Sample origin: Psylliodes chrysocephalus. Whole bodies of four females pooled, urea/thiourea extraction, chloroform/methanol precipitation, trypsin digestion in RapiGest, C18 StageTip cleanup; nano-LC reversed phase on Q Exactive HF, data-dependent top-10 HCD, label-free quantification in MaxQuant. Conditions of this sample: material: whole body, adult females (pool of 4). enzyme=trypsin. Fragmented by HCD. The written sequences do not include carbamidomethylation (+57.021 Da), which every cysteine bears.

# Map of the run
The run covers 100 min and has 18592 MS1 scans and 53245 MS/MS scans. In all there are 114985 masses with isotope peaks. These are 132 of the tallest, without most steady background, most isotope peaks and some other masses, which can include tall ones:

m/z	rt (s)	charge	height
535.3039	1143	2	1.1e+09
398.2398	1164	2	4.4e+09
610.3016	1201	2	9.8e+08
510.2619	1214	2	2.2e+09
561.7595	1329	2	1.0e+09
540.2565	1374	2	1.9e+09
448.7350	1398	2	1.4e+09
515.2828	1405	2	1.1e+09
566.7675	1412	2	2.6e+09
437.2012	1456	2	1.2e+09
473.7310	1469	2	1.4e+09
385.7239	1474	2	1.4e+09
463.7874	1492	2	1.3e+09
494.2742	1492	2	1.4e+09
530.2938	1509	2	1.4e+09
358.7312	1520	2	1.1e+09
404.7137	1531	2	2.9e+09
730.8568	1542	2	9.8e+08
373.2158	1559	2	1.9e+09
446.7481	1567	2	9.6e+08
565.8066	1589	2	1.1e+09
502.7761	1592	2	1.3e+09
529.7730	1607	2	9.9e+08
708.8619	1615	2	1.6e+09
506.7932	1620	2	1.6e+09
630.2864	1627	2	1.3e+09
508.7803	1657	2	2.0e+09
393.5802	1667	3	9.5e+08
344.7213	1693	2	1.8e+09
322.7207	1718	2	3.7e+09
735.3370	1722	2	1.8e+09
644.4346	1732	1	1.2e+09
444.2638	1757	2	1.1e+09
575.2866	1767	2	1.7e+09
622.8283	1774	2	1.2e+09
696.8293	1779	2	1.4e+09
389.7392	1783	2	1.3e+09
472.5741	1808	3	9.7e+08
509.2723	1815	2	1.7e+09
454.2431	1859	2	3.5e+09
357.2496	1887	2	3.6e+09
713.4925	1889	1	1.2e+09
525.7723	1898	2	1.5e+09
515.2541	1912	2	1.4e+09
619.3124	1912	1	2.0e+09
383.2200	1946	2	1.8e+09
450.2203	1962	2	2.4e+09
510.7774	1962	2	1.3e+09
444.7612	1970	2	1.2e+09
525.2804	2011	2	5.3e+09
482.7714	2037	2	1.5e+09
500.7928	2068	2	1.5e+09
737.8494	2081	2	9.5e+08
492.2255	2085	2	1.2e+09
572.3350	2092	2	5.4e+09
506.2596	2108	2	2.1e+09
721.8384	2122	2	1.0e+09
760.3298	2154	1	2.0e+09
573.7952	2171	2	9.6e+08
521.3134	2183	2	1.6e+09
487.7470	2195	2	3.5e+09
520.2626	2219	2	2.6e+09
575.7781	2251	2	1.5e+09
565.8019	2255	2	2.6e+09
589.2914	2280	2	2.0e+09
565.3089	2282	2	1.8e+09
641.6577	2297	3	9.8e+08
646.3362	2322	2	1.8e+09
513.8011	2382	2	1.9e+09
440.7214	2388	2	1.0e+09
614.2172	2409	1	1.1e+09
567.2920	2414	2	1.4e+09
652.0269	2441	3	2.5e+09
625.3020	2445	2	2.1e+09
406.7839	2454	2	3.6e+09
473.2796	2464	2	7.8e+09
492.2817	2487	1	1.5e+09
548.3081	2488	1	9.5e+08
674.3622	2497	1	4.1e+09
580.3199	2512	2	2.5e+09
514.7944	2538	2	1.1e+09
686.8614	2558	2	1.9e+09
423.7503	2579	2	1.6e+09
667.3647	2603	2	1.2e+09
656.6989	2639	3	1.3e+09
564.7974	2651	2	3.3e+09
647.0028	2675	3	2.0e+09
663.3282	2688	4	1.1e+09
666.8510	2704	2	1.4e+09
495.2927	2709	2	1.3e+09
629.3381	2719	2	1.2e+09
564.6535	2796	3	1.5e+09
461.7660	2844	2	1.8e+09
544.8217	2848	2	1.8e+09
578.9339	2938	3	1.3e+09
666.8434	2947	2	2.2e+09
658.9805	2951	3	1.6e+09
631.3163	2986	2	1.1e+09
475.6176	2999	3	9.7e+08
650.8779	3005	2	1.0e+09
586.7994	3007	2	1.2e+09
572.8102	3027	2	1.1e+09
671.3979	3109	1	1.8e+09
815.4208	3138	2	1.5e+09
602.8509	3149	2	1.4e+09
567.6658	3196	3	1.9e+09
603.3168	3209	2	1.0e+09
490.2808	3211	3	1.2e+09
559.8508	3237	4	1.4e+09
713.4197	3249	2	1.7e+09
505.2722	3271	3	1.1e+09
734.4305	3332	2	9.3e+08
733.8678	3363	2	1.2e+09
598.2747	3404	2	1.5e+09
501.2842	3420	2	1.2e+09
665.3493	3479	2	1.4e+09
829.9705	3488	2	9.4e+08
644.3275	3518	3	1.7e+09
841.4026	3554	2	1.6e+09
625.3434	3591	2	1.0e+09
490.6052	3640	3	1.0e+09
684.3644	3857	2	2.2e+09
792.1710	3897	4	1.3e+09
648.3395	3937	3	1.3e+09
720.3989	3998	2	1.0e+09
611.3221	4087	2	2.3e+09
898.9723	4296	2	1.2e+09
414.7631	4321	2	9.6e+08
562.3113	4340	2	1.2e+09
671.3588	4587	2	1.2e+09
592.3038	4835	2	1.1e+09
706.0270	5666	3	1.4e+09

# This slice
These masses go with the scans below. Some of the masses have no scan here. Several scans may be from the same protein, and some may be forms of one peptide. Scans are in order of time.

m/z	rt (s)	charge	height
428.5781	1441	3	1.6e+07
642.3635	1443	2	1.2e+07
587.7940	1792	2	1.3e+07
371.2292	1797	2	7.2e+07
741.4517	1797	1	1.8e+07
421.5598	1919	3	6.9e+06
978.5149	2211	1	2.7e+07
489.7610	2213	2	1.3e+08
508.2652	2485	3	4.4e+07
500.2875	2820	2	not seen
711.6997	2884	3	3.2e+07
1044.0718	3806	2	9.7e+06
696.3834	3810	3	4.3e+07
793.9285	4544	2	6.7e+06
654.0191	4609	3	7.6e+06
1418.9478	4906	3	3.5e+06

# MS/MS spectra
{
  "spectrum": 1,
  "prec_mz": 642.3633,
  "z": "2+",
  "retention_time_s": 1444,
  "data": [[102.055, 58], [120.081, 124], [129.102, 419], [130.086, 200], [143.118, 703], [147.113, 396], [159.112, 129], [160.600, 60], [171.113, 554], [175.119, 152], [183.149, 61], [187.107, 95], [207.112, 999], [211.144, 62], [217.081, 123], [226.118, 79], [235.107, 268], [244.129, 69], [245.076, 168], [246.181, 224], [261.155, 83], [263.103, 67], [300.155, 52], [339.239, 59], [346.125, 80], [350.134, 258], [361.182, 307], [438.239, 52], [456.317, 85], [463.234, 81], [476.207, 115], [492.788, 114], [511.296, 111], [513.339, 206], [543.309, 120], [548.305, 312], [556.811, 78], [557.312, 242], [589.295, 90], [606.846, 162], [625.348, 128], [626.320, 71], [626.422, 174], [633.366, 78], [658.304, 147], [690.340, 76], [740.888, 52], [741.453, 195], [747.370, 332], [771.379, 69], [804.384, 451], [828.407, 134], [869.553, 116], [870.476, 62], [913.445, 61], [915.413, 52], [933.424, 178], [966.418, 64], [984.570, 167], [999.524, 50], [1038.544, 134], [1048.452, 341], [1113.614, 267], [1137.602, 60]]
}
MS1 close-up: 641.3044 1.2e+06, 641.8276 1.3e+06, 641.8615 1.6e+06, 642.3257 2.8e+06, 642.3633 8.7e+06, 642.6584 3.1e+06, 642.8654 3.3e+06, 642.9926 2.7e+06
Matches: {"AVEDKDIGPLVK": "near certain"}
Source protein: NADH-ubiquinone oxidoreductase 75 kDa subunit, mitochondrial (PSYICH_LOCUS8781, A0A9P0D0V9)
Explained peaks:
143.118  a2+
171.113  b2+
129.102  y1-H2O+
147.113  y1+
548.305  y10-H2O++
1113.614  y10+
557.312  y10++
246.181  y2+
513.339  y5+
130.086  y1-NH3+
741.453  y7+
626.422  y6+
245.076  internal ED
984.570  y9+
606.846  y11++
658.304  b6+
828.407  b8+
1038.544  b10+
217.081  internal ED-CO
492.788  y9++
456.317  y4+
463.234  b9++
244.129  internal DK
211.144  internal PL
183.149  internal PL-CO
102.055  imm(E)
300.155  b3+
Likely interfering peptide: SFDEGGTIDGER, 2+, precursor 641.78. Ions: y1+ 175.119, b2+ 235.107, b3+ 350.134, y3+ 361.182, y4+ 476.207, y5+ 589.295, y6+ 690.340, y8+ 804.384, y9+ 933.424, y10+ 1048.452

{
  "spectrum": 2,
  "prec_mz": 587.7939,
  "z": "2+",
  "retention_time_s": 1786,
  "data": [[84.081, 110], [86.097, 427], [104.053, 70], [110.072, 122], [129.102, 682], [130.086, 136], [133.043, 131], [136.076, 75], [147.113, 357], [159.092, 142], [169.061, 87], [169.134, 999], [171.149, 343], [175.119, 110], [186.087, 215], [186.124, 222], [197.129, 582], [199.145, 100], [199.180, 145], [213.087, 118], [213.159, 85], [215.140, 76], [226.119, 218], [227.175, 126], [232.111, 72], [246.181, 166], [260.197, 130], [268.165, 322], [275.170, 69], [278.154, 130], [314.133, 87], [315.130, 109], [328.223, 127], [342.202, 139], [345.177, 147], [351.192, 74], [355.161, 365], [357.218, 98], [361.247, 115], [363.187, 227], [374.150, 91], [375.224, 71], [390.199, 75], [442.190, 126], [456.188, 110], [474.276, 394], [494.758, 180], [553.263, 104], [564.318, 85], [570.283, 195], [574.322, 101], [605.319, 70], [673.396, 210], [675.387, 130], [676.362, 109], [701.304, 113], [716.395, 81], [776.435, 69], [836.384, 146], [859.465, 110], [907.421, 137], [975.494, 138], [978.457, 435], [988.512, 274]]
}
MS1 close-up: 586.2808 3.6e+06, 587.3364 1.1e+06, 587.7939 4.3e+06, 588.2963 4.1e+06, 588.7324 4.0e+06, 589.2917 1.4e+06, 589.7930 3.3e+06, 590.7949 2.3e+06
Matches: {"PVAACAMPVMK": "near certain"}
Source protein: NADH-ubiquinone oxidoreductase 75 kDa subunit, mitochondrial (PSYICH_LOCUS8781, A0A9P0D0V9)
Explained peaks:
169.134  a2+
129.102  y1-H2O+
197.129  b2+
978.457  y9+
474.276  y4+
147.113  y1+
268.165  b3+
836.384  y7+
907.421  y8+
130.086  y1-NH3+
133.043  imm(C(cam))
278.154  y2+
701.304  b7+
84.081  imm(K-NH3)
676.362  y6+
374.150  internal AACA
605.319  y5+
104.053  imm(M)

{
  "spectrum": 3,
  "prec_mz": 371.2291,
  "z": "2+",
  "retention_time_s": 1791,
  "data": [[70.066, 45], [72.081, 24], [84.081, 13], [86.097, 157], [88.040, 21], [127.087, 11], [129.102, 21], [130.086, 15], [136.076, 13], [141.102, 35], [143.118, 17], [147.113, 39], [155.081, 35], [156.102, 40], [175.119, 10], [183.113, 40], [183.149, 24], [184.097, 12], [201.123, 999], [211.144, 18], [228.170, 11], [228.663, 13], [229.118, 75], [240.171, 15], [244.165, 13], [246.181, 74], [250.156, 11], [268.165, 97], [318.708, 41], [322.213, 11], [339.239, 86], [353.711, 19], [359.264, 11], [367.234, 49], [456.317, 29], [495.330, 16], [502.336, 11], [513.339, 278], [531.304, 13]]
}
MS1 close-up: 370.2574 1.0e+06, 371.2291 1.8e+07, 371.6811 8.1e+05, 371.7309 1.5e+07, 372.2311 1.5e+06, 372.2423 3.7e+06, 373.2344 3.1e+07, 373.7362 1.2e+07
Against scan 1, this peptide measures about 542.27 Da lighter. Recurring here: that scan's y1+, y2+, y4+ and y5+.
Matches: {"DIGPLVK": "very likely"}
Source protein: NADH-ubiquinone oxidoreductase 75 kDa subunit, mitochondrial (PSYICH_LOCUS8781, A0A9P0D0V9)
Explained peaks:
201.123  a2+
513.339  y5+
86.097  imm(L/I)
268.165  internal IGP
229.118  b2+
246.181  y2+
367.234  internal GPLV
70.066  imm(P)
147.113  y1+
155.081  internal GP
456.317  y4+
183.149  internal PL-CO
72.081  imm(V)
88.040  a1+
129.102  y1-H2O+
211.144  internal PL
130.086  y1-NH3+
228.663  y4++
84.081  imm(K-NH3)
228.170  y2-H2O+
359.264  y3+
127.087  internal GP-CO

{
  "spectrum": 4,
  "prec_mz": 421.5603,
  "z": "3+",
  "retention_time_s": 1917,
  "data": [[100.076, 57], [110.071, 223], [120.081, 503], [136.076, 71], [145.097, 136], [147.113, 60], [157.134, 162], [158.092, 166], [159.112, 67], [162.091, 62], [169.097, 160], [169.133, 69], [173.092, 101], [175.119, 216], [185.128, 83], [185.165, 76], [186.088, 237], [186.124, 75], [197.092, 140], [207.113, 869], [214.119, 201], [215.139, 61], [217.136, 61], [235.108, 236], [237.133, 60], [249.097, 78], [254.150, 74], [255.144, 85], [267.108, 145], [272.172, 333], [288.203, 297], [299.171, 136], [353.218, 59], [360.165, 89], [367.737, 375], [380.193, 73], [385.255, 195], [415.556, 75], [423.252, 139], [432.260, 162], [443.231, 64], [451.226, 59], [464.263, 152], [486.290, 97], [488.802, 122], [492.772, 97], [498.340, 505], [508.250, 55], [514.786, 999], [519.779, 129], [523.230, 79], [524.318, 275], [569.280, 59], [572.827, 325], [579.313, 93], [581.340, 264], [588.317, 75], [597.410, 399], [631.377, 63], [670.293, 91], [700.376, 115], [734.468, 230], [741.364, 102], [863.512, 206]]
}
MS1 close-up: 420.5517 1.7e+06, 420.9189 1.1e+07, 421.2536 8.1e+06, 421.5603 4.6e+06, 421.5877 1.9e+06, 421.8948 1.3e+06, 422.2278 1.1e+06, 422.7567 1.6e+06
Matches: {"SFTARPWEIR": "near certain"}
Source protein: NADH-ubiquinone oxidoreductase 75 kDa subunit, mitochondrial (PSYICH_LOCUS8781, A0A9P0D0V9)
Explained peaks:
514.786  y8++
207.113  a2+
120.081  imm(F)
288.203  y2+
235.108  b2+
175.119  y1+
158.092  y1-NH3+
464.263  y7++
700.376  y5+
579.313  y9-H2O++
415.556  p-H2O+++
588.317  y9++
569.280  internal RPWE

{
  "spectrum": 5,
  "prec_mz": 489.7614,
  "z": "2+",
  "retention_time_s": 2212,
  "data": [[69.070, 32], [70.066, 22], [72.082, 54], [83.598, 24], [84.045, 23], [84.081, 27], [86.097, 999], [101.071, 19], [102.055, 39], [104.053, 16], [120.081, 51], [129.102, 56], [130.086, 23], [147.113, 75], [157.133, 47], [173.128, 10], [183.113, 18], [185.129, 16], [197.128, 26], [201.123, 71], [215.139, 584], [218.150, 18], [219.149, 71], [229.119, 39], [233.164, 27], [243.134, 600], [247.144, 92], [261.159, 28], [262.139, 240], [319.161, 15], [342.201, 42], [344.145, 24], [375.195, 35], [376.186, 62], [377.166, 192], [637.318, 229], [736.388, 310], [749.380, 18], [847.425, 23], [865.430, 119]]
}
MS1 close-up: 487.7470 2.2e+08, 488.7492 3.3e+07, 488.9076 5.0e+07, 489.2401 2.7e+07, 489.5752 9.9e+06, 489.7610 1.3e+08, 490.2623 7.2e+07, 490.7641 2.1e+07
Matches: {"IEVFIDDK": "near certain"}
Source protein: NADH-ubiquinone oxidoreductase 75 kDa subunit, mitochondrial (PSYICH_LOCUS8781, A0A9P0D0V9)
Explained peaks:
86.097  imm(L/I)
243.134  b2+
215.139  a2+
736.388  y6+
262.139  y2+
637.318  y5+
377.166  y3+
865.430  y7+
247.144  internal VF
147.113  y1+
219.149  internal VF-CO
201.123  internal EV-CO
376.186  internal EVF
129.102  y1-H2O+
72.082  imm(V)
120.081  imm(F)
342.201  b3+
102.055  imm(E)
229.119  internal EV
261.159  internal FI
233.164  internal FI-CO
84.081  imm(K-NH3)
344.145  internal IDD
847.425  y7-H2O+
130.086  y1-NH3+
84.045  imm(E-H2O)
319.161  y5++

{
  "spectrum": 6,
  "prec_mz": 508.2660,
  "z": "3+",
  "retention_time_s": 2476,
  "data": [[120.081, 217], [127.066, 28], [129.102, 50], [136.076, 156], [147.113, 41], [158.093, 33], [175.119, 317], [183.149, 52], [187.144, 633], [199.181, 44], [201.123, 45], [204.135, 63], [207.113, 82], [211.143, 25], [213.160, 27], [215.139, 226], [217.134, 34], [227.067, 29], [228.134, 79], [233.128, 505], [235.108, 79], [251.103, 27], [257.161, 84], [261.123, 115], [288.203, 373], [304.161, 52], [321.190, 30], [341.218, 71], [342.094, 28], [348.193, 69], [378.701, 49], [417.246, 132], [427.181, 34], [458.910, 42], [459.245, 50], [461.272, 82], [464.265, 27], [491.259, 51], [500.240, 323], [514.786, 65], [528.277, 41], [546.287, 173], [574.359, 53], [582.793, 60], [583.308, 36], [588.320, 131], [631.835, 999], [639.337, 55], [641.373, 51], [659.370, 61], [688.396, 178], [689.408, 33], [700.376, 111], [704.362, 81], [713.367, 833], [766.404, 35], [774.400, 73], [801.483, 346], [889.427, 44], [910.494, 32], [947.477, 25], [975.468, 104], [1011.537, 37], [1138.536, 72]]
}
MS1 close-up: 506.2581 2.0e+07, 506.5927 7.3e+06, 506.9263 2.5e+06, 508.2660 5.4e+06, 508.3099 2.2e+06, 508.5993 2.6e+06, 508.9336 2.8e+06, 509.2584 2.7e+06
Against scan 4, the neutral mass is about 260.12 Da heavier. Recurring here: that scan's y1+, y2+, y5+, y7++, y8++ and y9++.
Matches: {"PYSFTARPWEIR": "near certain"}
Source protein: NADH-ubiquinone oxidoreductase 75 kDa subunit, mitochondrial (PSYICH_LOCUS8781, A0A9P0D0V9)
Explained peaks:
631.835  y10++
713.367  y11++
233.128  a2+
288.203  y2+
175.119  y1+
120.081  imm(F)
136.076  imm(Y)
417.246  y3+
588.320  y9++
261.123  b2+
700.376  y5+
207.113  internal SF-CO
704.362  y11-H2O++
235.108  internal SF
514.786  y8++
1011.537  y8-NH3+
158.093  y1-NH3+
910.494  y7-NH3+
464.265  y7++
251.103  internal YS

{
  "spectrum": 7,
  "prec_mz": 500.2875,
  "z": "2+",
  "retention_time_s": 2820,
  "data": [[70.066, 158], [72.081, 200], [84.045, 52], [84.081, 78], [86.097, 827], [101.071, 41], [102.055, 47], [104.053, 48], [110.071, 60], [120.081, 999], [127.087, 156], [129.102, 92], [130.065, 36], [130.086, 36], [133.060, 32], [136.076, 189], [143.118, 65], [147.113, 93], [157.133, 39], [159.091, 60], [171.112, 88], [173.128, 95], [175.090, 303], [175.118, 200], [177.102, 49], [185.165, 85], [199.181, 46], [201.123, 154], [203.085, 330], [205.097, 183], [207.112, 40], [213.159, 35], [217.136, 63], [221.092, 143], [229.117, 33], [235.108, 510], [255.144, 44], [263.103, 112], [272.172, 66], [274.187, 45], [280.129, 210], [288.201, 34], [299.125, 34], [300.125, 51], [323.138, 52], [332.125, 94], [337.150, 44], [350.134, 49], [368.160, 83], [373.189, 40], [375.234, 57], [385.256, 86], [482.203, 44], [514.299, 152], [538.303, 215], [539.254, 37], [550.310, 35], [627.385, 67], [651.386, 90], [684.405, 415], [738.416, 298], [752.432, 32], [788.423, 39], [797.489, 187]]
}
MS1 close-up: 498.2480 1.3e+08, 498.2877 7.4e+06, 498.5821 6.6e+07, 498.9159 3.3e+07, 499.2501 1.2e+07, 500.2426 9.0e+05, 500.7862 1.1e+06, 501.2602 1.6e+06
Matches: {"AMIGIEIPR": "near certain"}
Source protein: NADH-ubiquinone oxidoreductase 75 kDa subunit, mitochondrial (PSYICH_LOCUS8781, A0A9P0D0V9)
Explained peaks:
86.097  imm(L/I)
684.405  y6+
203.085  b2+
175.090  a2+
175.118  y1+
797.489  y7+
70.066  imm(P)
514.299  y4+
385.256  y3+
627.385  y5+
272.172  y2+
84.045  imm(E-H2O)
104.053  imm(M)
102.055  imm(E)
255.144  y2-NH3+
373.189  b4+

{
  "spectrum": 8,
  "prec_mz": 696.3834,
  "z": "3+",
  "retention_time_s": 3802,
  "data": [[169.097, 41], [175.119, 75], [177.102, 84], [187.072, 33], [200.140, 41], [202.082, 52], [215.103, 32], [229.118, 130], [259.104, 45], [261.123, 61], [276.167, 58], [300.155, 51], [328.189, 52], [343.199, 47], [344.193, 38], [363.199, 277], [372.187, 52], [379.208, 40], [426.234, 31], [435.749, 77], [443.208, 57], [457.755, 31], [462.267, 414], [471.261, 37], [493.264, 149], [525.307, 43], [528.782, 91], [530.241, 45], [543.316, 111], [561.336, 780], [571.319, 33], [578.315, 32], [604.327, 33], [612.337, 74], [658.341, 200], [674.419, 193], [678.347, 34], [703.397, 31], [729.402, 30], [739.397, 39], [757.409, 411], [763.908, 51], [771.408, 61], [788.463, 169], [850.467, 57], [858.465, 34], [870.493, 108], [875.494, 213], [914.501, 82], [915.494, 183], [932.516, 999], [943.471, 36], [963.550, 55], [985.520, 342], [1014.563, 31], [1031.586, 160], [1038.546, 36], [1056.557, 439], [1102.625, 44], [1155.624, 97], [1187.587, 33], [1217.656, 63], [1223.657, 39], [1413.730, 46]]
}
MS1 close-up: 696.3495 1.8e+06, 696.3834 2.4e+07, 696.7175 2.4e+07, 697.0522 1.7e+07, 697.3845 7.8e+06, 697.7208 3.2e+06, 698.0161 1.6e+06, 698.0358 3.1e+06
Matches: {"KVDSIDVLDAVGSNIVVSTR": "near certain"}
Source protein: NADH-ubiquinone oxidoreductase 75 kDa subunit, mitochondrial (PSYICH_LOCUS8781, A0A9P0D0V9)
Explained peaks:
932.516  y9+
561.336  y5+
1056.557  b10+
462.267  y4+
757.409  b7+
985.520  b9+
363.199  y3+
875.494  y8+
658.341  b6+
674.419  y6+
915.494  y9-NH3+
788.463  y7+
1031.586  y10+
493.264  b9++
229.118  internal ID
543.316  b5+
870.493  b8+
1155.624  b11+
528.782  b10++
914.501  y9-H2O+
435.749  b8++
175.119  y1+
1217.656  y12+
276.167  y2+
372.187  internal GSNI
328.189  internal IDV
202.082  internal SN
763.908  b15++
300.155  internal LDA
343.199  b3+
1413.730  b14+
259.104  internal GSN
1102.625  y11+
525.307  b5-H2O+
379.208  b7++
739.397  b7-H2O+
1038.546  b10-H2O+
858.465  y8-NH3+
187.072  internal DA
578.315  b11++
215.103  internal VD
1014.563  y10-NH3+
457.755  y9-H2O++

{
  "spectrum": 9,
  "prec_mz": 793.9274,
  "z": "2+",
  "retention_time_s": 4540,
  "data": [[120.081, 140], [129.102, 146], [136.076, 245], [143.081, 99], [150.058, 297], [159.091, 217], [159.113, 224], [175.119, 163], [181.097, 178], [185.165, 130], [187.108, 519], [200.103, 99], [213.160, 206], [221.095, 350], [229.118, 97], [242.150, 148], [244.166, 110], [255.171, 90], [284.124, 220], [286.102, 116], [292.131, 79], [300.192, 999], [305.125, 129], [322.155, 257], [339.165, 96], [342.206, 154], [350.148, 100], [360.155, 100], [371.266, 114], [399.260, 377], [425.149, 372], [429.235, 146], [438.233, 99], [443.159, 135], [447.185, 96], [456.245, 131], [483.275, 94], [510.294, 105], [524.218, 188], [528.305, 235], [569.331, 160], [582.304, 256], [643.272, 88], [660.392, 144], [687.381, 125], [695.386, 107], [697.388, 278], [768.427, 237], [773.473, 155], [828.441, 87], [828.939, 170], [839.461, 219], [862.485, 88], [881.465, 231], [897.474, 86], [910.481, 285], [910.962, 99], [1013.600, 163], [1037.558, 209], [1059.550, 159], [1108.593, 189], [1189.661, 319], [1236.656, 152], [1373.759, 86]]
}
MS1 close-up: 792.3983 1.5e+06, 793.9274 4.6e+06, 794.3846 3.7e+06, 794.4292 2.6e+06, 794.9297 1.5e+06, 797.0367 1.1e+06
Matches: {"SVLVEPGTTVLQAAAM": "very likely"}
Source protein: NADH-ubiquinone oxidoreductase 75 kDa subunit, mitochondrial (PSYICH_LOCUS8781, A0A9P0D0V9)
Explained peaks:
300.192  b3+
187.108  b2+
399.260  b4+
221.095  y2+
150.058  y1+
528.305  b5+
159.113  a2+
284.124  internal EPG
569.331  internal PGTTVL
1059.550  y11+
456.245  internal PGTTV
371.266  a4+
510.294  b5-H2O+
292.131  y3+

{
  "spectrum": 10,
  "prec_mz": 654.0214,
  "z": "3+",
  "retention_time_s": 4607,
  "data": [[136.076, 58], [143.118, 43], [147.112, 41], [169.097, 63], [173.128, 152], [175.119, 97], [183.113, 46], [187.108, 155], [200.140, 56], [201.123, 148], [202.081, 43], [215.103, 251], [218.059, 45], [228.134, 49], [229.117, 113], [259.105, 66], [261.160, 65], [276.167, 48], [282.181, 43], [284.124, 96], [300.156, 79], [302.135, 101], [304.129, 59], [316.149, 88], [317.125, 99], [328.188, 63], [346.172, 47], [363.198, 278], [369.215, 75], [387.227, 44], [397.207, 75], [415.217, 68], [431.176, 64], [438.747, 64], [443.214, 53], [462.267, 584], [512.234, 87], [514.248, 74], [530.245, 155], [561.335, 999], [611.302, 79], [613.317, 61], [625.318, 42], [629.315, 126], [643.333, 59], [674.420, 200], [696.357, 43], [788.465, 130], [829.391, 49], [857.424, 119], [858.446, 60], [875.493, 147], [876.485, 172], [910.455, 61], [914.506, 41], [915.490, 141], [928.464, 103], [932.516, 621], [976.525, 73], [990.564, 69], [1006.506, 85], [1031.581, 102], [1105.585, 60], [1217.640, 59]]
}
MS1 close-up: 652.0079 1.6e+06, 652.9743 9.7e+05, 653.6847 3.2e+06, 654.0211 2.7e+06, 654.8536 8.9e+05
Matches: {"VDSIDVLDAVGSNIVVSTR picked at isotope +1": "near certain"}
Source protein: NADH-ubiquinone oxidoreductase 75 kDa subunit, mitochondrial (PSYICH_LOCUS8781, A0A9P0D0V9)
Explained peaks:
561.335  y5+
932.516  y9+
462.267  y4+
363.198  y3+
215.103  b2+
674.420  y6+
530.245  b5+
187.108  a2+
173.128  internal SI-CO
201.123  internal SI
875.493  y8+
915.490  y9-NH3+
788.465  y7+
629.315  b6+
857.424  b8+
229.117  internal ID
928.464  b9+
1031.581  y10+
302.135  b3+
175.119  y1+
284.124  b3-H2O+
316.149  internal DSI
512.234  b5-H2O+
611.302  b6-H2O+
300.156  internal LDA
397.207  b4-H2O+
415.217  b4+
259.105  internal GSN
431.176  internal DSID
328.188  internal IDV
910.455  b9-H2O+
1217.640  y12+
200.140  internal NI-CO
443.214  internal DVLD
228.134  internal NI
276.167  y2+
346.172  y3-NH3+
183.113  internal SI-H2O
202.081  internal SN
914.506  y9-H2O+

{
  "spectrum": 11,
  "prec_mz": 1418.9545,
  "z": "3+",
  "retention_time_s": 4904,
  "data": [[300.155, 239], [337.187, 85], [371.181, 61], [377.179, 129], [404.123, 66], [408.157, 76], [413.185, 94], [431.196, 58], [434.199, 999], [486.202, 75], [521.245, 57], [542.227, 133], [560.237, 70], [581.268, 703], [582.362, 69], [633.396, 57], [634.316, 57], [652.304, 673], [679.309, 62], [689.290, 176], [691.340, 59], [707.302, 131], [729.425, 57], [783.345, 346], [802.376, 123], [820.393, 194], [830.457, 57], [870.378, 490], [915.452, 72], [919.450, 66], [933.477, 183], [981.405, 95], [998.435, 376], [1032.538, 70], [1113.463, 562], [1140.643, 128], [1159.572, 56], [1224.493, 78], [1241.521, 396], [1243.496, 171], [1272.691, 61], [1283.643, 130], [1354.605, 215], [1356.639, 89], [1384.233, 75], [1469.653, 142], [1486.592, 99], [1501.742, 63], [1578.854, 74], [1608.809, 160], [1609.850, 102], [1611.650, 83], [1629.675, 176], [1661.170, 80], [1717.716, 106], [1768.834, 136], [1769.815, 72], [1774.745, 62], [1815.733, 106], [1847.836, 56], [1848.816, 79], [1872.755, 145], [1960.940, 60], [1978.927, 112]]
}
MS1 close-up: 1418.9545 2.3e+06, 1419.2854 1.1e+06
Matches: {"EGIMEFLLVNHPLDCPICDQGGECDLQDQSMAFGSDR picked at isotope +1": "near certain"}
Source protein: NADH-ubiquinone oxidoreductase 75 kDa subunit, mitochondrial (PSYICH_LOCUS8781, A0A9P0D0V9)
Explained peaks:
434.199  y4+
581.268  y5+
652.304  y6+
1113.463  y10+
870.378  y8+
1241.521  y11+
998.435  y9+
783.345  y7+
300.155  b3+
1354.605  y12+
820.393  b7+
933.477  b8+
689.290  b6-H2O+
1629.675  y14+
1243.496  y22++
1608.809  b14+
1872.755  y17+
1768.834  b15+
542.227  b5-H2O+
707.302  b6+
1283.643  b11+
377.179  y3+
802.376  b7-H2O+
1717.716  y30++
1815.733  y16+
981.405  y9-NH3+
413.185  b4-H2O+
1611.650  y28++
1661.170  y29++
1224.493  y11-NH3+
408.157  internal MEF
486.202  internal PLDC
1032.538  b9+
560.237  b5+
404.123  internal CDQ
679.309  a6+
431.196  b4+
521.245  internal IMEF

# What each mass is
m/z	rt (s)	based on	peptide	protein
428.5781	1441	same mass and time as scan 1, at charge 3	AVEDKDIGPLVK	NADH-ubiquinone oxidoreductase 75 kDa subunit, mitochondrial (A0A9P0D0V9)
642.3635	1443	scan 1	AVEDKDIGPLVK	NADH-ubiquinone oxidoreductase 75 kDa subunit, mitochondrial (A0A9P0D0V9)
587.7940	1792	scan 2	PVAACAMPVMK	NADH-ubiquinone oxidoreductase 75 kDa subunit, mitochondrial (A0A9P0D0V9)
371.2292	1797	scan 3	DIGPLVK	NADH-ubiquinone oxidoreductase 75 kDa subunit, mitochondrial (A0A9P0D0V9)
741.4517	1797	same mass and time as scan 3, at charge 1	DIGPLVK	NADH-ubiquinone oxidoreductase 75 kDa subunit, mitochondrial (A0A9P0D0V9)
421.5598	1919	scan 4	SFTARPWEIR	NADH-ubiquinone oxidoreductase 75 kDa subunit, mitochondrial (A0A9P0D0V9)
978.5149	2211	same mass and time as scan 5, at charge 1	IEVFIDDK	NADH-ubiquinone oxidoreductase 75 kDa subunit, mitochondrial (A0A9P0D0V9)
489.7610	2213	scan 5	IEVFIDDK	NADH-ubiquinone oxidoreductase 75 kDa subunit, mitochondrial (A0A9P0D0V9)
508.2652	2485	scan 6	PYSFTARPWEIR	NADH-ubiquinone oxidoreductase 75 kDa subunit, mitochondrial (A0A9P0D0V9)
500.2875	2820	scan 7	AMIGIEIPR	NADH-ubiquinone oxidoreductase 75 kDa subunit, mitochondrial (A0A9P0D0V9)
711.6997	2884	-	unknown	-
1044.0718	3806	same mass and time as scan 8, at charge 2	KVDSIDVLDAVGSNIVVSTR	NADH-ubiquinone oxidoreductase 75 kDa subunit, mitochondrial (A0A9P0D0V9)
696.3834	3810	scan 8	KVDSIDVLDAVGSNIVVSTR	NADH-ubiquinone oxidoreductase 75 kDa subunit, mitochondrial (A0A9P0D0V9)
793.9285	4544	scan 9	SVLVEPGTTVLQAAAM	NADH-ubiquinone oxidoreductase 75 kDa subunit, mitochondrial (A0A9P0D0V9)
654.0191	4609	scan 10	VDSIDVLDAVGSNIVVSTR picked at isotope +1	NADH-ubiquinone oxidoreductase 75 kDa subunit, mitochondrial (A0A9P0D0V9)
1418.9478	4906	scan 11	EGIMEFLLVNHPLDCPICDQGGECDLQDQSMAFGSDR picked at isotope +1	NADH-ubiquinone oxidoreductase 75 kDa subunit, mitochondrial (A0A9P0D0V9)

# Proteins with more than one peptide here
- Scans 1, 2, 3, 4, 5, 6, 7, 8, 9, 10 and 11: 11 peptides of NADH-ubiquinone oxidoreductase 75 kDa subunit, mitochondrial (PSYICH_LOCUS8781, A0A9P0D0V9). These scans cover residues 37-67, 93-103, 119-155, 168-179 and 244-275 of its 729 residues.